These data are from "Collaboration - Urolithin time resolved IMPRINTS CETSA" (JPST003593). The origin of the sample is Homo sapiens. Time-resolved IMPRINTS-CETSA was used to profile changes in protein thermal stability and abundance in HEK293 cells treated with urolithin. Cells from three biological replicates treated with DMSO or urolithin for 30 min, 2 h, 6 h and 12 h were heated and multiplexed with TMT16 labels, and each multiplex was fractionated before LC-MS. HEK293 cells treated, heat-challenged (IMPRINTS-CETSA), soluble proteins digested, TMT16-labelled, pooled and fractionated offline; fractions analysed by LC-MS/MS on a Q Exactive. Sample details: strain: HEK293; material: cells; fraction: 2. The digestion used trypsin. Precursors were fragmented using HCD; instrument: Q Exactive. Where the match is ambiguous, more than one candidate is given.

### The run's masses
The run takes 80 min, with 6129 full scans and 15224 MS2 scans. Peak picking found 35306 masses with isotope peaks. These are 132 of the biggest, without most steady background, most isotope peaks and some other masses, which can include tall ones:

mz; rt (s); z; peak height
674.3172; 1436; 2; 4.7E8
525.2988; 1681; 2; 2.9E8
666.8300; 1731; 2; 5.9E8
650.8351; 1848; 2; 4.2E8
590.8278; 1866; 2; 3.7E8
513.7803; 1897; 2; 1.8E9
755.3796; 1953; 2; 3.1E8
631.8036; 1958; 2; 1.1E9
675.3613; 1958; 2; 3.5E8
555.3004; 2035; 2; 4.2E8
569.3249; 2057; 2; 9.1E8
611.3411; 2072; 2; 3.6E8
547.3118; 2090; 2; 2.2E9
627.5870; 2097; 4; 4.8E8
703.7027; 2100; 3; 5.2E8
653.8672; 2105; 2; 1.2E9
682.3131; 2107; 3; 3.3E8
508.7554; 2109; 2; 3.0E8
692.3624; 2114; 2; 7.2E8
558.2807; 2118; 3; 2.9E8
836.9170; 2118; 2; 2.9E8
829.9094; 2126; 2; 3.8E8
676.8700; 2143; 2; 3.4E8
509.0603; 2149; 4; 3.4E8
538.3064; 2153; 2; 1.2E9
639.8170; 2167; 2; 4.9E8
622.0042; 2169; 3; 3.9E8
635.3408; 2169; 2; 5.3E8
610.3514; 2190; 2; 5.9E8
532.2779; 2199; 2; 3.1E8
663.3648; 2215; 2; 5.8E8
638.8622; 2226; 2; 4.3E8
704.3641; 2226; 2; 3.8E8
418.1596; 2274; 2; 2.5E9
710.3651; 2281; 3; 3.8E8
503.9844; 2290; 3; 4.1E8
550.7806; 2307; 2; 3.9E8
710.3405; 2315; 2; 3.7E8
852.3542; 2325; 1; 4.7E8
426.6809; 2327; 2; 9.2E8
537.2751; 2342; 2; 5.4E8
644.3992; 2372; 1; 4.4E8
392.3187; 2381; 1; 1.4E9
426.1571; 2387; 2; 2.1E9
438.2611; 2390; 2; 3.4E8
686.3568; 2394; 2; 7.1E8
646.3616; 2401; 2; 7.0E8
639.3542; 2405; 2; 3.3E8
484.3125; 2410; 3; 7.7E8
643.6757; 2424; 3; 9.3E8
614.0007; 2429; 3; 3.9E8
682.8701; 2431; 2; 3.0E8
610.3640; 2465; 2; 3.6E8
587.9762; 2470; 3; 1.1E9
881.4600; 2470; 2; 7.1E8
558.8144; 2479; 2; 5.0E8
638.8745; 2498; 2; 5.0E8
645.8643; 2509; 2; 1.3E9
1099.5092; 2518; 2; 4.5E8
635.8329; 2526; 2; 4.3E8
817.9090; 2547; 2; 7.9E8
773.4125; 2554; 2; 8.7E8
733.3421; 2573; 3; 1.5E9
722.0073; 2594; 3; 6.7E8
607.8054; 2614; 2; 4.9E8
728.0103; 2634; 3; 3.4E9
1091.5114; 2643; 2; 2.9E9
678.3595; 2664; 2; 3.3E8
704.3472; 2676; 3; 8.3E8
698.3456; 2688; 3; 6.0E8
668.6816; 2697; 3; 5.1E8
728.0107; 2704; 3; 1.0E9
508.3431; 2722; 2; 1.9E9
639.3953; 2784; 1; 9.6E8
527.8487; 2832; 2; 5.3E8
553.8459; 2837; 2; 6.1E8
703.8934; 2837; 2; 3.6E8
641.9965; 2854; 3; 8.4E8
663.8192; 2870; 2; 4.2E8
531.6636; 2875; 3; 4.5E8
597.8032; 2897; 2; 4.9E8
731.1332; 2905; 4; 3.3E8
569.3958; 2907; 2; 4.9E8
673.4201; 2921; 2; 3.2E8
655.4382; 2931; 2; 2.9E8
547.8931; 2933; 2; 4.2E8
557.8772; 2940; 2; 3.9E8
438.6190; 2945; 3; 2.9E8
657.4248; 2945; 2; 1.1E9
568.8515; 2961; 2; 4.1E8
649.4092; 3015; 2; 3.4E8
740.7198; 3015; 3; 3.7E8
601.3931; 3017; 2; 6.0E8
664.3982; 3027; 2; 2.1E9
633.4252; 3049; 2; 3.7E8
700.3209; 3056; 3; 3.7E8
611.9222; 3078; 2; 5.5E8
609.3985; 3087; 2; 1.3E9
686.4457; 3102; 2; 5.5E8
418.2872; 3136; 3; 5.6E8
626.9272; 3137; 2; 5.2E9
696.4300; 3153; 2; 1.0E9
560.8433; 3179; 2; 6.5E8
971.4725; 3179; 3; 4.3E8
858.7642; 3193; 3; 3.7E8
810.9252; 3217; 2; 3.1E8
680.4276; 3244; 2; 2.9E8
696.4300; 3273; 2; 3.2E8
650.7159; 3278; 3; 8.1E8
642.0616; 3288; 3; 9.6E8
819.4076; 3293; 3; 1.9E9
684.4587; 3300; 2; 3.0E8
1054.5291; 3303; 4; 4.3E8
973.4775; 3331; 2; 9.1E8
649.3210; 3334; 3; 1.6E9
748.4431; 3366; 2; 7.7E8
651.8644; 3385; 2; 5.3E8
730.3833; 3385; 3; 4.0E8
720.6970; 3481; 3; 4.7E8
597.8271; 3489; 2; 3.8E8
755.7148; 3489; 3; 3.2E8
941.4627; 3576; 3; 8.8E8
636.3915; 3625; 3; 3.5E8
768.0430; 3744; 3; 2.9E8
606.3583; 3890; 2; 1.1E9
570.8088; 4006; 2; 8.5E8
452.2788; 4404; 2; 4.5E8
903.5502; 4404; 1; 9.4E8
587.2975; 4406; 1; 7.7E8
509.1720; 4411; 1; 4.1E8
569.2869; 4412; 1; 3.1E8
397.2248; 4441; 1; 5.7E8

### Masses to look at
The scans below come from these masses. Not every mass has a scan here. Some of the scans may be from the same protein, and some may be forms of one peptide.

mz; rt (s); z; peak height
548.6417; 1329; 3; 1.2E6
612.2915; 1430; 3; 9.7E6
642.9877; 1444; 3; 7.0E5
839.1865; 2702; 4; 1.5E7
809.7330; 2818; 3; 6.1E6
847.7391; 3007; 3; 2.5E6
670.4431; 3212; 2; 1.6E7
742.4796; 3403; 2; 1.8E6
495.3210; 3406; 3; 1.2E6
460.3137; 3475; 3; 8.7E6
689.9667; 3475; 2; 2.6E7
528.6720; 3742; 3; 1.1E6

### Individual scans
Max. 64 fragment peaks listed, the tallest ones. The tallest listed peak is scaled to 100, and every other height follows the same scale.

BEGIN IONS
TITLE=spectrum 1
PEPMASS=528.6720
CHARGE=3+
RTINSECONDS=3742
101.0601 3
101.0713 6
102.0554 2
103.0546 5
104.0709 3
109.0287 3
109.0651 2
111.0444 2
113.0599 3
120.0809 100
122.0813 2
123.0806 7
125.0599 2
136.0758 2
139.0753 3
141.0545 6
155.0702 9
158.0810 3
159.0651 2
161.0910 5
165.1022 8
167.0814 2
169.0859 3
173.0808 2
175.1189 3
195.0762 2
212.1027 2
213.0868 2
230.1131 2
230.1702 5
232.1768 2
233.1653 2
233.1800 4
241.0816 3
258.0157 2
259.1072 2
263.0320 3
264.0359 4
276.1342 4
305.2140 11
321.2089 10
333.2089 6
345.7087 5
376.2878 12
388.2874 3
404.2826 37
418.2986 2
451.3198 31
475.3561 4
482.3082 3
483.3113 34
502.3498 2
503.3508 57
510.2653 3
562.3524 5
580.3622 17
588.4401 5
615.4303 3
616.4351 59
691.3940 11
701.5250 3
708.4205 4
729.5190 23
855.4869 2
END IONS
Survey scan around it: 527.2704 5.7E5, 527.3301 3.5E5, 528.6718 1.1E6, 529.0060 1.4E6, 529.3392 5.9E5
Sequence: [TMTpro]-VVLLFQEK[TMTpro]
Assignment confidence: very strong, 99%
From: Protein Njmu-R1 (C17orf75, Q9HAS0)
Labelled peaks: 101.0713 (Imm-Q); 102.0554 (Imm-E); 120.0809 (Imm-F); 276.1342 (int. FQ); 305.2140 (tag ion); 345.7087 (y3-18^2+); 376.2878 (a1); 404.2826 (b1); 451.3198 (y1); 475.3561 (a2); 503.3508 (b2); 562.3524 (y2-18); 580.3622 (y2); 588.4401 (a3); 616.4351 (b3); 691.3940 (y3-17); 701.5250 (a4); 708.4205 (y3); 729.5190 (b4); 855.4869 (y4)

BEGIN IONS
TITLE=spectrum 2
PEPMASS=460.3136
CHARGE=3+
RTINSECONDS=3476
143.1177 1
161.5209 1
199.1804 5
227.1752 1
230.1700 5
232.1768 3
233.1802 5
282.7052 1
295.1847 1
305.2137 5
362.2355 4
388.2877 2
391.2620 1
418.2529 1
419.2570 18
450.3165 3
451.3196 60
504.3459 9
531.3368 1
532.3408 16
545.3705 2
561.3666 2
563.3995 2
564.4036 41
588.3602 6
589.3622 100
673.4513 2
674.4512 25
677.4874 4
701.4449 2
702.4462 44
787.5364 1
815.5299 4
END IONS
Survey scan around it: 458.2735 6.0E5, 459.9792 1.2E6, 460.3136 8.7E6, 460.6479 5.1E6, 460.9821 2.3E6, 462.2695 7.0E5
Sequence: [TMTpro]-GGLGLILK[TMTpro]
Assignment confidence: very strong, 99%
From: 26S proteasome non-ATPase regulatory subunit 10 (PSMD10, O75832)
Labelled peaks: 199.1804 (int. LI-28); 227.1752 (int. LI); 282.7052 (y2^2+); 305.2137 (tag ion); 362.2355 (b1); 391.2620 (a2); 419.2570 (b2); 451.3196 (y1); 504.3459 (a3); 532.3408 (b3); 561.3666 (a4); 564.4036 (y2); 589.3622 (b4); 674.4512 (a5); 677.4874 (y3); 702.4462 (b5); 787.5364 (a6); 815.5299 (b6)

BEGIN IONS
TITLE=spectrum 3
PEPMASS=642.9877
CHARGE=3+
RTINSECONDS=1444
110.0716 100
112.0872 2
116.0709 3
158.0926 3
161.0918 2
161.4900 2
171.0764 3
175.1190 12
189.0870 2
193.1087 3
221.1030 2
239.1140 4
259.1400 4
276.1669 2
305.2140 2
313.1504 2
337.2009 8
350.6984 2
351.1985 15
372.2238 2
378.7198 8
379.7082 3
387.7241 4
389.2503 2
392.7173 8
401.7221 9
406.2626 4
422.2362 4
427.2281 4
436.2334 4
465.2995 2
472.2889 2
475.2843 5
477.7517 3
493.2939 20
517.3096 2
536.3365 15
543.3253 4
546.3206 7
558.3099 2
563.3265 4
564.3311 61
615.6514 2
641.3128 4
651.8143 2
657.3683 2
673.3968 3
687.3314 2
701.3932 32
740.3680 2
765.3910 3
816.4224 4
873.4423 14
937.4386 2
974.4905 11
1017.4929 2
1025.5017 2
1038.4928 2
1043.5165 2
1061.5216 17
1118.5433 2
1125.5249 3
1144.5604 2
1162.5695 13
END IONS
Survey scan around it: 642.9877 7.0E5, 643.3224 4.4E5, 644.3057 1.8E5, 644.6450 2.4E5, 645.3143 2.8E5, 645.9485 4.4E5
Sequence: [TMTpro]-TSAHTSTGDGTAM[Oxidation]ITR
Assignment confidence: very strong, 99%
From: Succinate dehydrogenase [ubiquinone] flavoprotein subunit, mitochondrial (SDHA, P31040)
Labelled peaks: 110.0716 (Imm-H); 112.0872 (Imm-R-17); 158.0926 (y1-17); 161.0918 (int. TS-28); 171.0764 (int. TS-18); 175.1190 (y1); 189.0870 (int. TS); 221.1030 (int. HT-18); 239.1140 (int. HT); 259.1400 (y2-17); 276.1669 (y2); 305.2140 (tag ion); 351.1985 (b4^2+); 372.2238 (y3-17); 389.2503 (y3); 392.7173 (b5-18^2+); 401.7221 (b5^2+); 406.2626 (b1); 436.2334 (b6-18^2+); 465.2995 (a2); 472.2889 (y4-64); 475.2843 (b2-18); 493.2939 (b2); 536.3365 (a3); 543.3253 (y5-64); 546.3206 (b3-18); 564.3311 (b3); 651.8143 (b11-18^2+); 673.3968 (a4); 687.3314 (b12-18^2+); 701.3932 (b4); 765.3910 (y7); 816.4224 (y8-64); 873.4423 (y9-64); 937.4386 (y9); 974.4905 (y10-64); 1038.4928 (y10); 1061.5216 (y11-64); 1125.5249 (y11); 1144.5604 (b9-18); 1162.5695 (b9)

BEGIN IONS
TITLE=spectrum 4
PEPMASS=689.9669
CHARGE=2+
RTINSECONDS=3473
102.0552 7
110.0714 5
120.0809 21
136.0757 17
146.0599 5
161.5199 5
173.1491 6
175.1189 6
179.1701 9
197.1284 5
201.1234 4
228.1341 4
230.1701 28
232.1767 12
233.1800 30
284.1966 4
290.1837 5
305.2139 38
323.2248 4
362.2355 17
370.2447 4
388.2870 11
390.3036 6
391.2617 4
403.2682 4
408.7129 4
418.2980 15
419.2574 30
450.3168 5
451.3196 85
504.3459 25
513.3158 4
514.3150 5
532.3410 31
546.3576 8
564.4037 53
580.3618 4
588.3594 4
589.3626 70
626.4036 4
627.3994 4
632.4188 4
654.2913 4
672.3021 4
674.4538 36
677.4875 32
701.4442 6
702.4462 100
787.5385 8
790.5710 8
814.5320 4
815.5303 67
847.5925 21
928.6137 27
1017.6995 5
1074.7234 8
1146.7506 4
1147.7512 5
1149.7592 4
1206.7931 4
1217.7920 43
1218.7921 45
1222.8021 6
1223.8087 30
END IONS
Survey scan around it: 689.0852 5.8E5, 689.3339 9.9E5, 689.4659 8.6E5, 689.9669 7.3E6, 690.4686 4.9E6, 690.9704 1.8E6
The same neutral mass as scan 2, at another charge and at about the same time. Shared peaks include that scan's b2, b3, b4, b5, b6, y1, y2 and y3.
Sequence: [TMTpro]-GGLGLILK[TMTpro]
Assignment confidence: very strong, 99%
From: 26S proteasome non-ATPase regulatory subunit 10 (PSMD10, O75832)
Labelled peaks: 228.1341 (int. GLG); 284.1966 (int. LGL); 305.2139 (tag ion); 362.2355 (b1); 391.2617 (a2); 419.2574 (b2); 451.3196 (y1); 504.3459 (a3); 532.3410 (b3); 564.4037 (y2); 589.3626 (b4); 674.4538 (a5); 677.4875 (y3); 702.4462 (b5); 787.5385 (a6); 790.5710 (y4); 815.5303 (b6); 847.5925 (y5); 928.6137 (b7); 1017.6995 (y7)

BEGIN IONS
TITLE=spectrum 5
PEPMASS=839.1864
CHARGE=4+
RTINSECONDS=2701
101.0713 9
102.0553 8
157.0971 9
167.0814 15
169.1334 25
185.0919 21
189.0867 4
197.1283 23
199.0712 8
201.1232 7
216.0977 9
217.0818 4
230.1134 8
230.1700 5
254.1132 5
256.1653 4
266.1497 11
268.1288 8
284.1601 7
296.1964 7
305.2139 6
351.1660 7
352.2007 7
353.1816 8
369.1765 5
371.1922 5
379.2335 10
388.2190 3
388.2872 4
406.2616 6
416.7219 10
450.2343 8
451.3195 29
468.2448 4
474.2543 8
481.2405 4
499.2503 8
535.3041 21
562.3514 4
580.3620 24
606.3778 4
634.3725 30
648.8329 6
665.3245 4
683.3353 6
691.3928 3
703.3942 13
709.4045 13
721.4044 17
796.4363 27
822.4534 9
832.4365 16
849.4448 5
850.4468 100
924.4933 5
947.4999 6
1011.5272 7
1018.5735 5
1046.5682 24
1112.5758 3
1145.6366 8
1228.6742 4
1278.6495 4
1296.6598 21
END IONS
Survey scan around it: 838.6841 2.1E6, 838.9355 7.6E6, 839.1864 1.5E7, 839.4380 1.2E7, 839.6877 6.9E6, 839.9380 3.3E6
Sequence: [TMTpro]-TEVSEPVVTQPSPSVSQPSTSQSEEK[TMTpro] at M+1
Assignment confidence: very strong, 98%
From: AN1-type zinc finger protein 5 (ZFAND5, O76080)
Labelled peaks: 101.0713 (Imm-Q); 102.0553 (Imm-E); 157.0971 (int. PS-28); 167.0814 (int. PS-18); 169.1334 (int. PV-28); 185.0919 (int. PS); 189.0867 (int. ST); 197.1283 (int. PV); 199.0712 (int. SE-18); 201.1232 (int. VT); 216.0977 (int. SQ); 217.0818 (int. SE); 230.1134 (int. TQ); 266.1497 (int. PSV-18); 284.1601 (int. PSV); 296.1964 (int. PVV); 305.2139 (tag ion); 369.1765 (int. PSPS); 371.1922 (int. SPSV); 406.2616 (b1); 451.3195 (y1); 468.2448 (int. PSPSV); 499.2503 (int. PSVSQ); 535.3041 (b2); 562.3514 (y2-18); 580.3620 (y2); 606.3778 (a3); 634.3725 (b3); 648.8329 (y9^2+); 691.3928 (y3-18); 703.3942 (b4-18); 709.4045 (y3); 721.4044 (b4); 796.4363 (y4); 822.4534 (a5); 832.4365 (b5-18); 850.4468 (b5); 924.4933 (y5); 947.4999 (b6); 1011.5272 (y6); 1018.5735 (a7); 1046.5682 (b7); 1112.5758 (y7); 1145.6366 (b8); 1228.6742 (b9-18); 1278.6495 (y9-18); 1296.6598 (y9)

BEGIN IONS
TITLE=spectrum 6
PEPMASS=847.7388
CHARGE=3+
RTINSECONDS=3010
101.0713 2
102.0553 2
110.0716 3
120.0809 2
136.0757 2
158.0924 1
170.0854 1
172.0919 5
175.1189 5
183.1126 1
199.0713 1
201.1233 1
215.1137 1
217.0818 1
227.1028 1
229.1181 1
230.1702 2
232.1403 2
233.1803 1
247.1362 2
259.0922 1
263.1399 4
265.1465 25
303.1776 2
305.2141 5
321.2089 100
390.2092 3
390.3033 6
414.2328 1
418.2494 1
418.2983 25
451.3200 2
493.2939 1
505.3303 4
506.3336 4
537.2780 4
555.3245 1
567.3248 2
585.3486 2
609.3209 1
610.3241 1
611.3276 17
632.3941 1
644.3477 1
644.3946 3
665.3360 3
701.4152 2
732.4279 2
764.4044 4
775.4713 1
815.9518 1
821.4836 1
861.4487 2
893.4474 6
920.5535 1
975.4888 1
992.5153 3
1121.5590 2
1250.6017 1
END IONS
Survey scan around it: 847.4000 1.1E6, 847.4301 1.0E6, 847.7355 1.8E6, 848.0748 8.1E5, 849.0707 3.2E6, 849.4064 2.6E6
Sequence: [TMTpro]-LPEGC[Carbamidomethyl]GGGGGGSEEVEVQFSAGR at M+1
Assignment confidence: very strong, 99%
From: Carnosine N-methyltransferase (CARNMT1, Q8N4J0)
Labelled peaks: 101.0713 (Imm-Q); 102.0553 (Imm-E); 120.0809 (Imm-F); 158.0924 (y1-17); 175.1189 (y1); 215.1137 (y2-17); 232.1403 (y2); 303.1776 (y3); 305.2141 (tag ion); 390.2092 (y4); 390.3033 (a1); 418.2983 (b1); 537.2780 (y5); 644.3946 (b3); 665.3360 (y6); 701.4152 (b4); 764.4044 (y7); 861.4487 (b5); 893.4474 (y8); 975.4888 (b7); 992.5153 (y9); 1121.5590 (y10); 1250.6017 (y11)

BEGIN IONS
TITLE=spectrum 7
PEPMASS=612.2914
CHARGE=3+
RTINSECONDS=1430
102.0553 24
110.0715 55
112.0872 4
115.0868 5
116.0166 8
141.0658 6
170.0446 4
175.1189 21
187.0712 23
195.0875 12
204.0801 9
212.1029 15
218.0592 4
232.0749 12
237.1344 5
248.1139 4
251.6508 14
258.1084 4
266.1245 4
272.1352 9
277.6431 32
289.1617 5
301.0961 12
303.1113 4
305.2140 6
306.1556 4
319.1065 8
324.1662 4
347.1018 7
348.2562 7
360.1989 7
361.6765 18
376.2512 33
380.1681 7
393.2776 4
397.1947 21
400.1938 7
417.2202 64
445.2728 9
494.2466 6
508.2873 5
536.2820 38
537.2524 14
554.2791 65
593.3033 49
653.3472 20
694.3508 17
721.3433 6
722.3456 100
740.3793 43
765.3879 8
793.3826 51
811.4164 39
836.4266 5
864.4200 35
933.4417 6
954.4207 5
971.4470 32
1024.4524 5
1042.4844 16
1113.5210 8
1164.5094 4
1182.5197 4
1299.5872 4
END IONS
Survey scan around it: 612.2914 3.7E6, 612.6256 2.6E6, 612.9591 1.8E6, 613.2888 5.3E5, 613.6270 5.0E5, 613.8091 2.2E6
Sequence: [TMTpro]-AC[Carbamidomethyl]GEAAC[Carbamidomethyl]ASVHGANR
Assignment confidence: very strong, 99%
From: Succinate dehydrogenase [ubiquinone] flavoprotein subunit, mitochondrial (SDHA, P31040)
Labelled peaks: 102.0553 (Imm-E); 110.0715 (Imm-H); 112.0872 (Imm-R-17); 175.1189 (y1); 187.0712 (int. GE); 195.0875 (int. HG); 204.0801 (int. AC[Carbamidomethyl]-28); 218.0592 (int. C[Carbamidomethyl]G); 232.0749 (int. AC[Carbamidomethyl]); 237.1344 (int. VH); 258.1084 (int. GEA); 266.1245 (int. HGA); 272.1352 (y2-17); 277.6431 (y5^2+); 289.1617 (y2); 301.0961 (int. C[Carbamidomethyl]AS-18); 303.1113 (int. AAC[Carbamidomethyl]); 305.2140 (tag ion); 306.1556 (int. SVH-18); 319.1065 (int. C[Carbamidomethyl]AS); 324.1662 (int. SVH); 347.1018 (int. C[Carbamidomethyl]GE); 348.2562 (a1); 360.1989 (y3); 376.2512 (b1); 380.1681 (int. HGAN); 400.1938 (y4-17); 417.2202 (y4); 508.2873 (a2); 536.2820 (b2); 537.2524 (y5-17); 554.2791 (y5); 593.3033 (b3); 653.3472 (y6); 694.3508 (a4); 722.3456 (b4); 740.3793 (y7); 765.3879 (a5); 793.3826 (b5); 811.4164 (y8); 836.4266 (a6); 864.4200 (b6); 954.4207 (y9-17); 971.4470 (y9); 1024.4524 (b7); 1042.4844 (y10); 1113.5210 (y11); 1164.5094 (b9-18); 1182.5197 (b9); 1299.5872 (y13)

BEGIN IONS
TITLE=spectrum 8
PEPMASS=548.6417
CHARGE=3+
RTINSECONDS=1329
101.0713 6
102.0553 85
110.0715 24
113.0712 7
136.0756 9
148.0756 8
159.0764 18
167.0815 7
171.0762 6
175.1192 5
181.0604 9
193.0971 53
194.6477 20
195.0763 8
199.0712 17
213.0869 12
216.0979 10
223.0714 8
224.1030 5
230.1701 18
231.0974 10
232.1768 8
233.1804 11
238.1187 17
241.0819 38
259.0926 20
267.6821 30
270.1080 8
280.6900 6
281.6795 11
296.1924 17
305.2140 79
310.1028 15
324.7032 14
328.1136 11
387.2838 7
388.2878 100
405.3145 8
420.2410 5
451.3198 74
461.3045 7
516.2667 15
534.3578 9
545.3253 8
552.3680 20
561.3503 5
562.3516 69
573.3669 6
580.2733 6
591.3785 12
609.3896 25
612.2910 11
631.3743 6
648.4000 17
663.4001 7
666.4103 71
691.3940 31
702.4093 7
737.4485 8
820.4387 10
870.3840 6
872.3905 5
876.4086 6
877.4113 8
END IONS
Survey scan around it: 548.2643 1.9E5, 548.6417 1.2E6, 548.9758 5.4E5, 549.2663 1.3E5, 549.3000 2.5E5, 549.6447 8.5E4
Sequence: K[TMTpro]EEESAGGTK[TMTpro]
Assignment confidence: strong, 90%
Close rivals: [TMTpro]-KEEESAGGTK[TMTpro] - very weak, 5%
The peaks do not settle the modification site.
From: NEDD8-conjugating enzyme Ubc12 (UBE2M, P61081)
Labelled peaks (best match): 102.0553 (Imm-E); 216.0979 (int. SAG); 267.6821 (y2-18^2+); 281.6795 (b2^2+); 296.1924 (y3-18^2+); 305.2140 (tag ion); 324.7032 (y4-18^2+); 405.3145 (a1); 451.3198 (y1); 534.3578 (a2); 545.3253 (b2-17); 552.3680 (y2); 562.3516 (b2); 591.3785 (y3-18); 609.3896 (y3); 648.4000 (y4-18); 663.4001 (a3); 666.4103 (y4); 691.3940 (b3); 737.4485 (y5); 820.4387 (b4)

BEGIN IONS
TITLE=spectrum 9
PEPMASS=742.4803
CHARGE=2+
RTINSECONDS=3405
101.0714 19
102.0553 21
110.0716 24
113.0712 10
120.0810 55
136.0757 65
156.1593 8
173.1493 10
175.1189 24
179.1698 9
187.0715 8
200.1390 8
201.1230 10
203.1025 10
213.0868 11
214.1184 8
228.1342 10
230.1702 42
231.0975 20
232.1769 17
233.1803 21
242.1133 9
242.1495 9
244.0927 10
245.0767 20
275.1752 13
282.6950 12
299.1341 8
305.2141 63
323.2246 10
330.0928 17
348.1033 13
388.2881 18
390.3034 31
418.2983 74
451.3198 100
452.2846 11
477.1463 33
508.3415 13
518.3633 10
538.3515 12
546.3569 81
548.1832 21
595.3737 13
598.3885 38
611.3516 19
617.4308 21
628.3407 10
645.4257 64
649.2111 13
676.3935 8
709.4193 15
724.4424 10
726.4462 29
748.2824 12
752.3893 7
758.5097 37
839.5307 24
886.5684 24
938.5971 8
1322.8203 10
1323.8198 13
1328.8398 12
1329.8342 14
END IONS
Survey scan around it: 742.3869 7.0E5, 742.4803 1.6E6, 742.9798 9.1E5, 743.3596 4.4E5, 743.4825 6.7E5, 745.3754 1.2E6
Sequence: [TMTpro]-LQVIQFK[TMTpro]
Assignment confidence: very strong, 99%
From: Short-chain specific acyl-CoA dehydrogenase, mitochondrial (ACADS, P16219)
Labelled peaks: 101.0714 (Imm-Q); 120.0810 (Imm-F); 200.1390 (int. QV-28); 228.1342 (int. QV); 242.1495 (int. IQ); 305.2141 (tag ion); 390.3034 (a1); 418.2983 (b1); 451.3198 (y1); 518.3633 (a2); 546.3569 (b2); 598.3885 (y2); 617.4308 (a3); 645.4257 (b3); 709.4193 (y3-17); 726.4462 (y3); 758.5097 (b4); 839.5307 (y4); 886.5684 (b5); 938.5971 (y5)

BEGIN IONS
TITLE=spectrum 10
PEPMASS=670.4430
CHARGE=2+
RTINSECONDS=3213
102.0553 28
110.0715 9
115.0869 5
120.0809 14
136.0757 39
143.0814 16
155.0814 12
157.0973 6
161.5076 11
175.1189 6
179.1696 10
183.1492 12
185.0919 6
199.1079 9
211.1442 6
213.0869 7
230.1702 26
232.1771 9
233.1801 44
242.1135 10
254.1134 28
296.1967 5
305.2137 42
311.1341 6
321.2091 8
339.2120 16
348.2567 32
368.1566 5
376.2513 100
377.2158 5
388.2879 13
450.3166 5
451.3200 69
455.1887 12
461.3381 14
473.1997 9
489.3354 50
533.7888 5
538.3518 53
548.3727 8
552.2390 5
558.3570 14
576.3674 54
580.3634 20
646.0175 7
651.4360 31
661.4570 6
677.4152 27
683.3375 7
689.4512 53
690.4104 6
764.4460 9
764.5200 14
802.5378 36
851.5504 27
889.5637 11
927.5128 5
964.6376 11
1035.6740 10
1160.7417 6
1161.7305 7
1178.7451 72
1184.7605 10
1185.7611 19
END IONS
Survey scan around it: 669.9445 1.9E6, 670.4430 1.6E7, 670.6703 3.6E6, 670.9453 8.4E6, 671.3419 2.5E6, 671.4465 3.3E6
Sequence: [TMTpro]-AISLLSK[TMTpro]
Assignment confidence: very weak, 30%
Close rivals: [TMTpro]-ALSLISK[TMTpro] - very weak, 30%; [TMTpro]-ALSLLSK[TMTpro] - very weak, 30%
The I/L forms fit the peaks equally well.
From: Damage-control phosphatase ARMT1 (ARMT1, Q9H993) (or a close relative)
Labelled peaks (best match): 305.2137 (tag ion); 348.2567 (a1); 376.2513 (b1); 451.3200 (y1); 461.3381 (a2); 489.3354 (b2); 538.3518 (y2); 548.3727 (a3); 558.3570 (b3-18); 576.3674 (b3); 651.4360 (y3); 661.4570 (a4); 689.4512 (b4); 764.5200 (y4); 802.5378 (b5); 851.5504 (y5); 889.5637 (b6); 964.6376 (y6)

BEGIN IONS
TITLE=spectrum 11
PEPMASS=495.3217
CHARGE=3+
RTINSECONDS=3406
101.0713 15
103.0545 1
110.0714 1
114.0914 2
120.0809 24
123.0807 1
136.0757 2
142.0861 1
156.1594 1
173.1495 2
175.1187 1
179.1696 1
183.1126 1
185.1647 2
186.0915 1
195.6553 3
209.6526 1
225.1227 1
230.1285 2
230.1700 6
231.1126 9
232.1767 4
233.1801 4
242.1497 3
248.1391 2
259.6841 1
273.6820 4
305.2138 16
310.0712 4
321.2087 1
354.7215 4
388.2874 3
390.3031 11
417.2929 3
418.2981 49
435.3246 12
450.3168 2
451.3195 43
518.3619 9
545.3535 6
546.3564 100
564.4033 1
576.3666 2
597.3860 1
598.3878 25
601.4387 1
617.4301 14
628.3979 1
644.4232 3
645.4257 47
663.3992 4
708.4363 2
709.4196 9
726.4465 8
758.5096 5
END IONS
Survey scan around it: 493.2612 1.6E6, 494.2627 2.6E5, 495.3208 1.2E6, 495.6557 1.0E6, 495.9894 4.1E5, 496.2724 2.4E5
The same neutral mass as scan 9, at another charge and at about the same time. Shared peaks include scan 9's b1, b2, b3, b4, y1, y2 and y3.
Sequence: [TMTpro]-LQVIQFK[TMTpro]
Assignment confidence: very strong, 99%
From: Short-chain specific acyl-CoA dehydrogenase, mitochondrial (ACADS, P16219)
Labelled peaks: 101.0713 (Imm-Q); 120.0809 (Imm-F); 242.1497 (int. IQ); 305.2138 (tag ion); 390.3031 (a1); 418.2981 (b1); 451.3195 (y1); 518.3619 (a2); 546.3564 (b2); 598.3878 (y2); 617.4301 (a3); 628.3979 (b3-17); 645.4257 (b3); 708.4363 (y3-18); 709.4196 (y3-17); 726.4465 (y3); 758.5096 (b4)

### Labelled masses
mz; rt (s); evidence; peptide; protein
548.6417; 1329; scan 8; K[TMTpro]EEESAGGTK[TMTpro] (site uncertain); UBE2M
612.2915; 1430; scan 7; [TMTpro]-AC[Carbamidomethyl]GEAAC[Carbamidomethyl]ASVHGANR; SDHA
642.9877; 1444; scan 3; [TMTpro]-TSAHTSTGDGTAM[Oxidation]ITR; SDHA
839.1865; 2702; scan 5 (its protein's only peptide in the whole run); [TMTpro]-TEVSEPVVTQPSPSVSQPSTSQSEEK[TMTpro] at M+1; ZFAND5 (rests on one peptide)
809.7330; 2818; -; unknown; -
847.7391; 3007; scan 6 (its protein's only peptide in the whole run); [TMTpro]-LPEGC[Carbamidomethyl]GGGGGGSEEVEVQFSAGR at M+1; CARNMT1 (rests on one peptide)
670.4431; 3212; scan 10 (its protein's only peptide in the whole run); [TMTpro]-AISLLSK[TMTpro] (I or L uncertain); ARMT1 (or a close relative) (rests on one peptide)
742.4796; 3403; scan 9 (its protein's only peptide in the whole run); [TMTpro]-LQVIQFK[TMTpro]; ACADS (rests on one peptide)
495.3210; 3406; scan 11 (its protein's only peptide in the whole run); [TMTpro]-LQVIQFK[TMTpro]; ACADS (rests on one peptide)
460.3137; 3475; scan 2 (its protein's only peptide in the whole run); [TMTpro]-GGLGLILK[TMTpro]; PSMD10 (rests on one peptide)
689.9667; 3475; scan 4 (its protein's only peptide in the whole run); [TMTpro]-GGLGLILK[TMTpro]; PSMD10 (rests on one peptide)
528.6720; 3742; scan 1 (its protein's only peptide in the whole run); [TMTpro]-VVLLFQEK[TMTpro]; C17orf75 (rests on one peptide)

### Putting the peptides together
- Scans 3 and 7: 2 peptides of Succinate dehydrogenase [ubiquinone] flavoprotein subunit, mitochondrial (SDHA, P31040). These scans cover residues 267-282 and 437-451 of its 664 residues.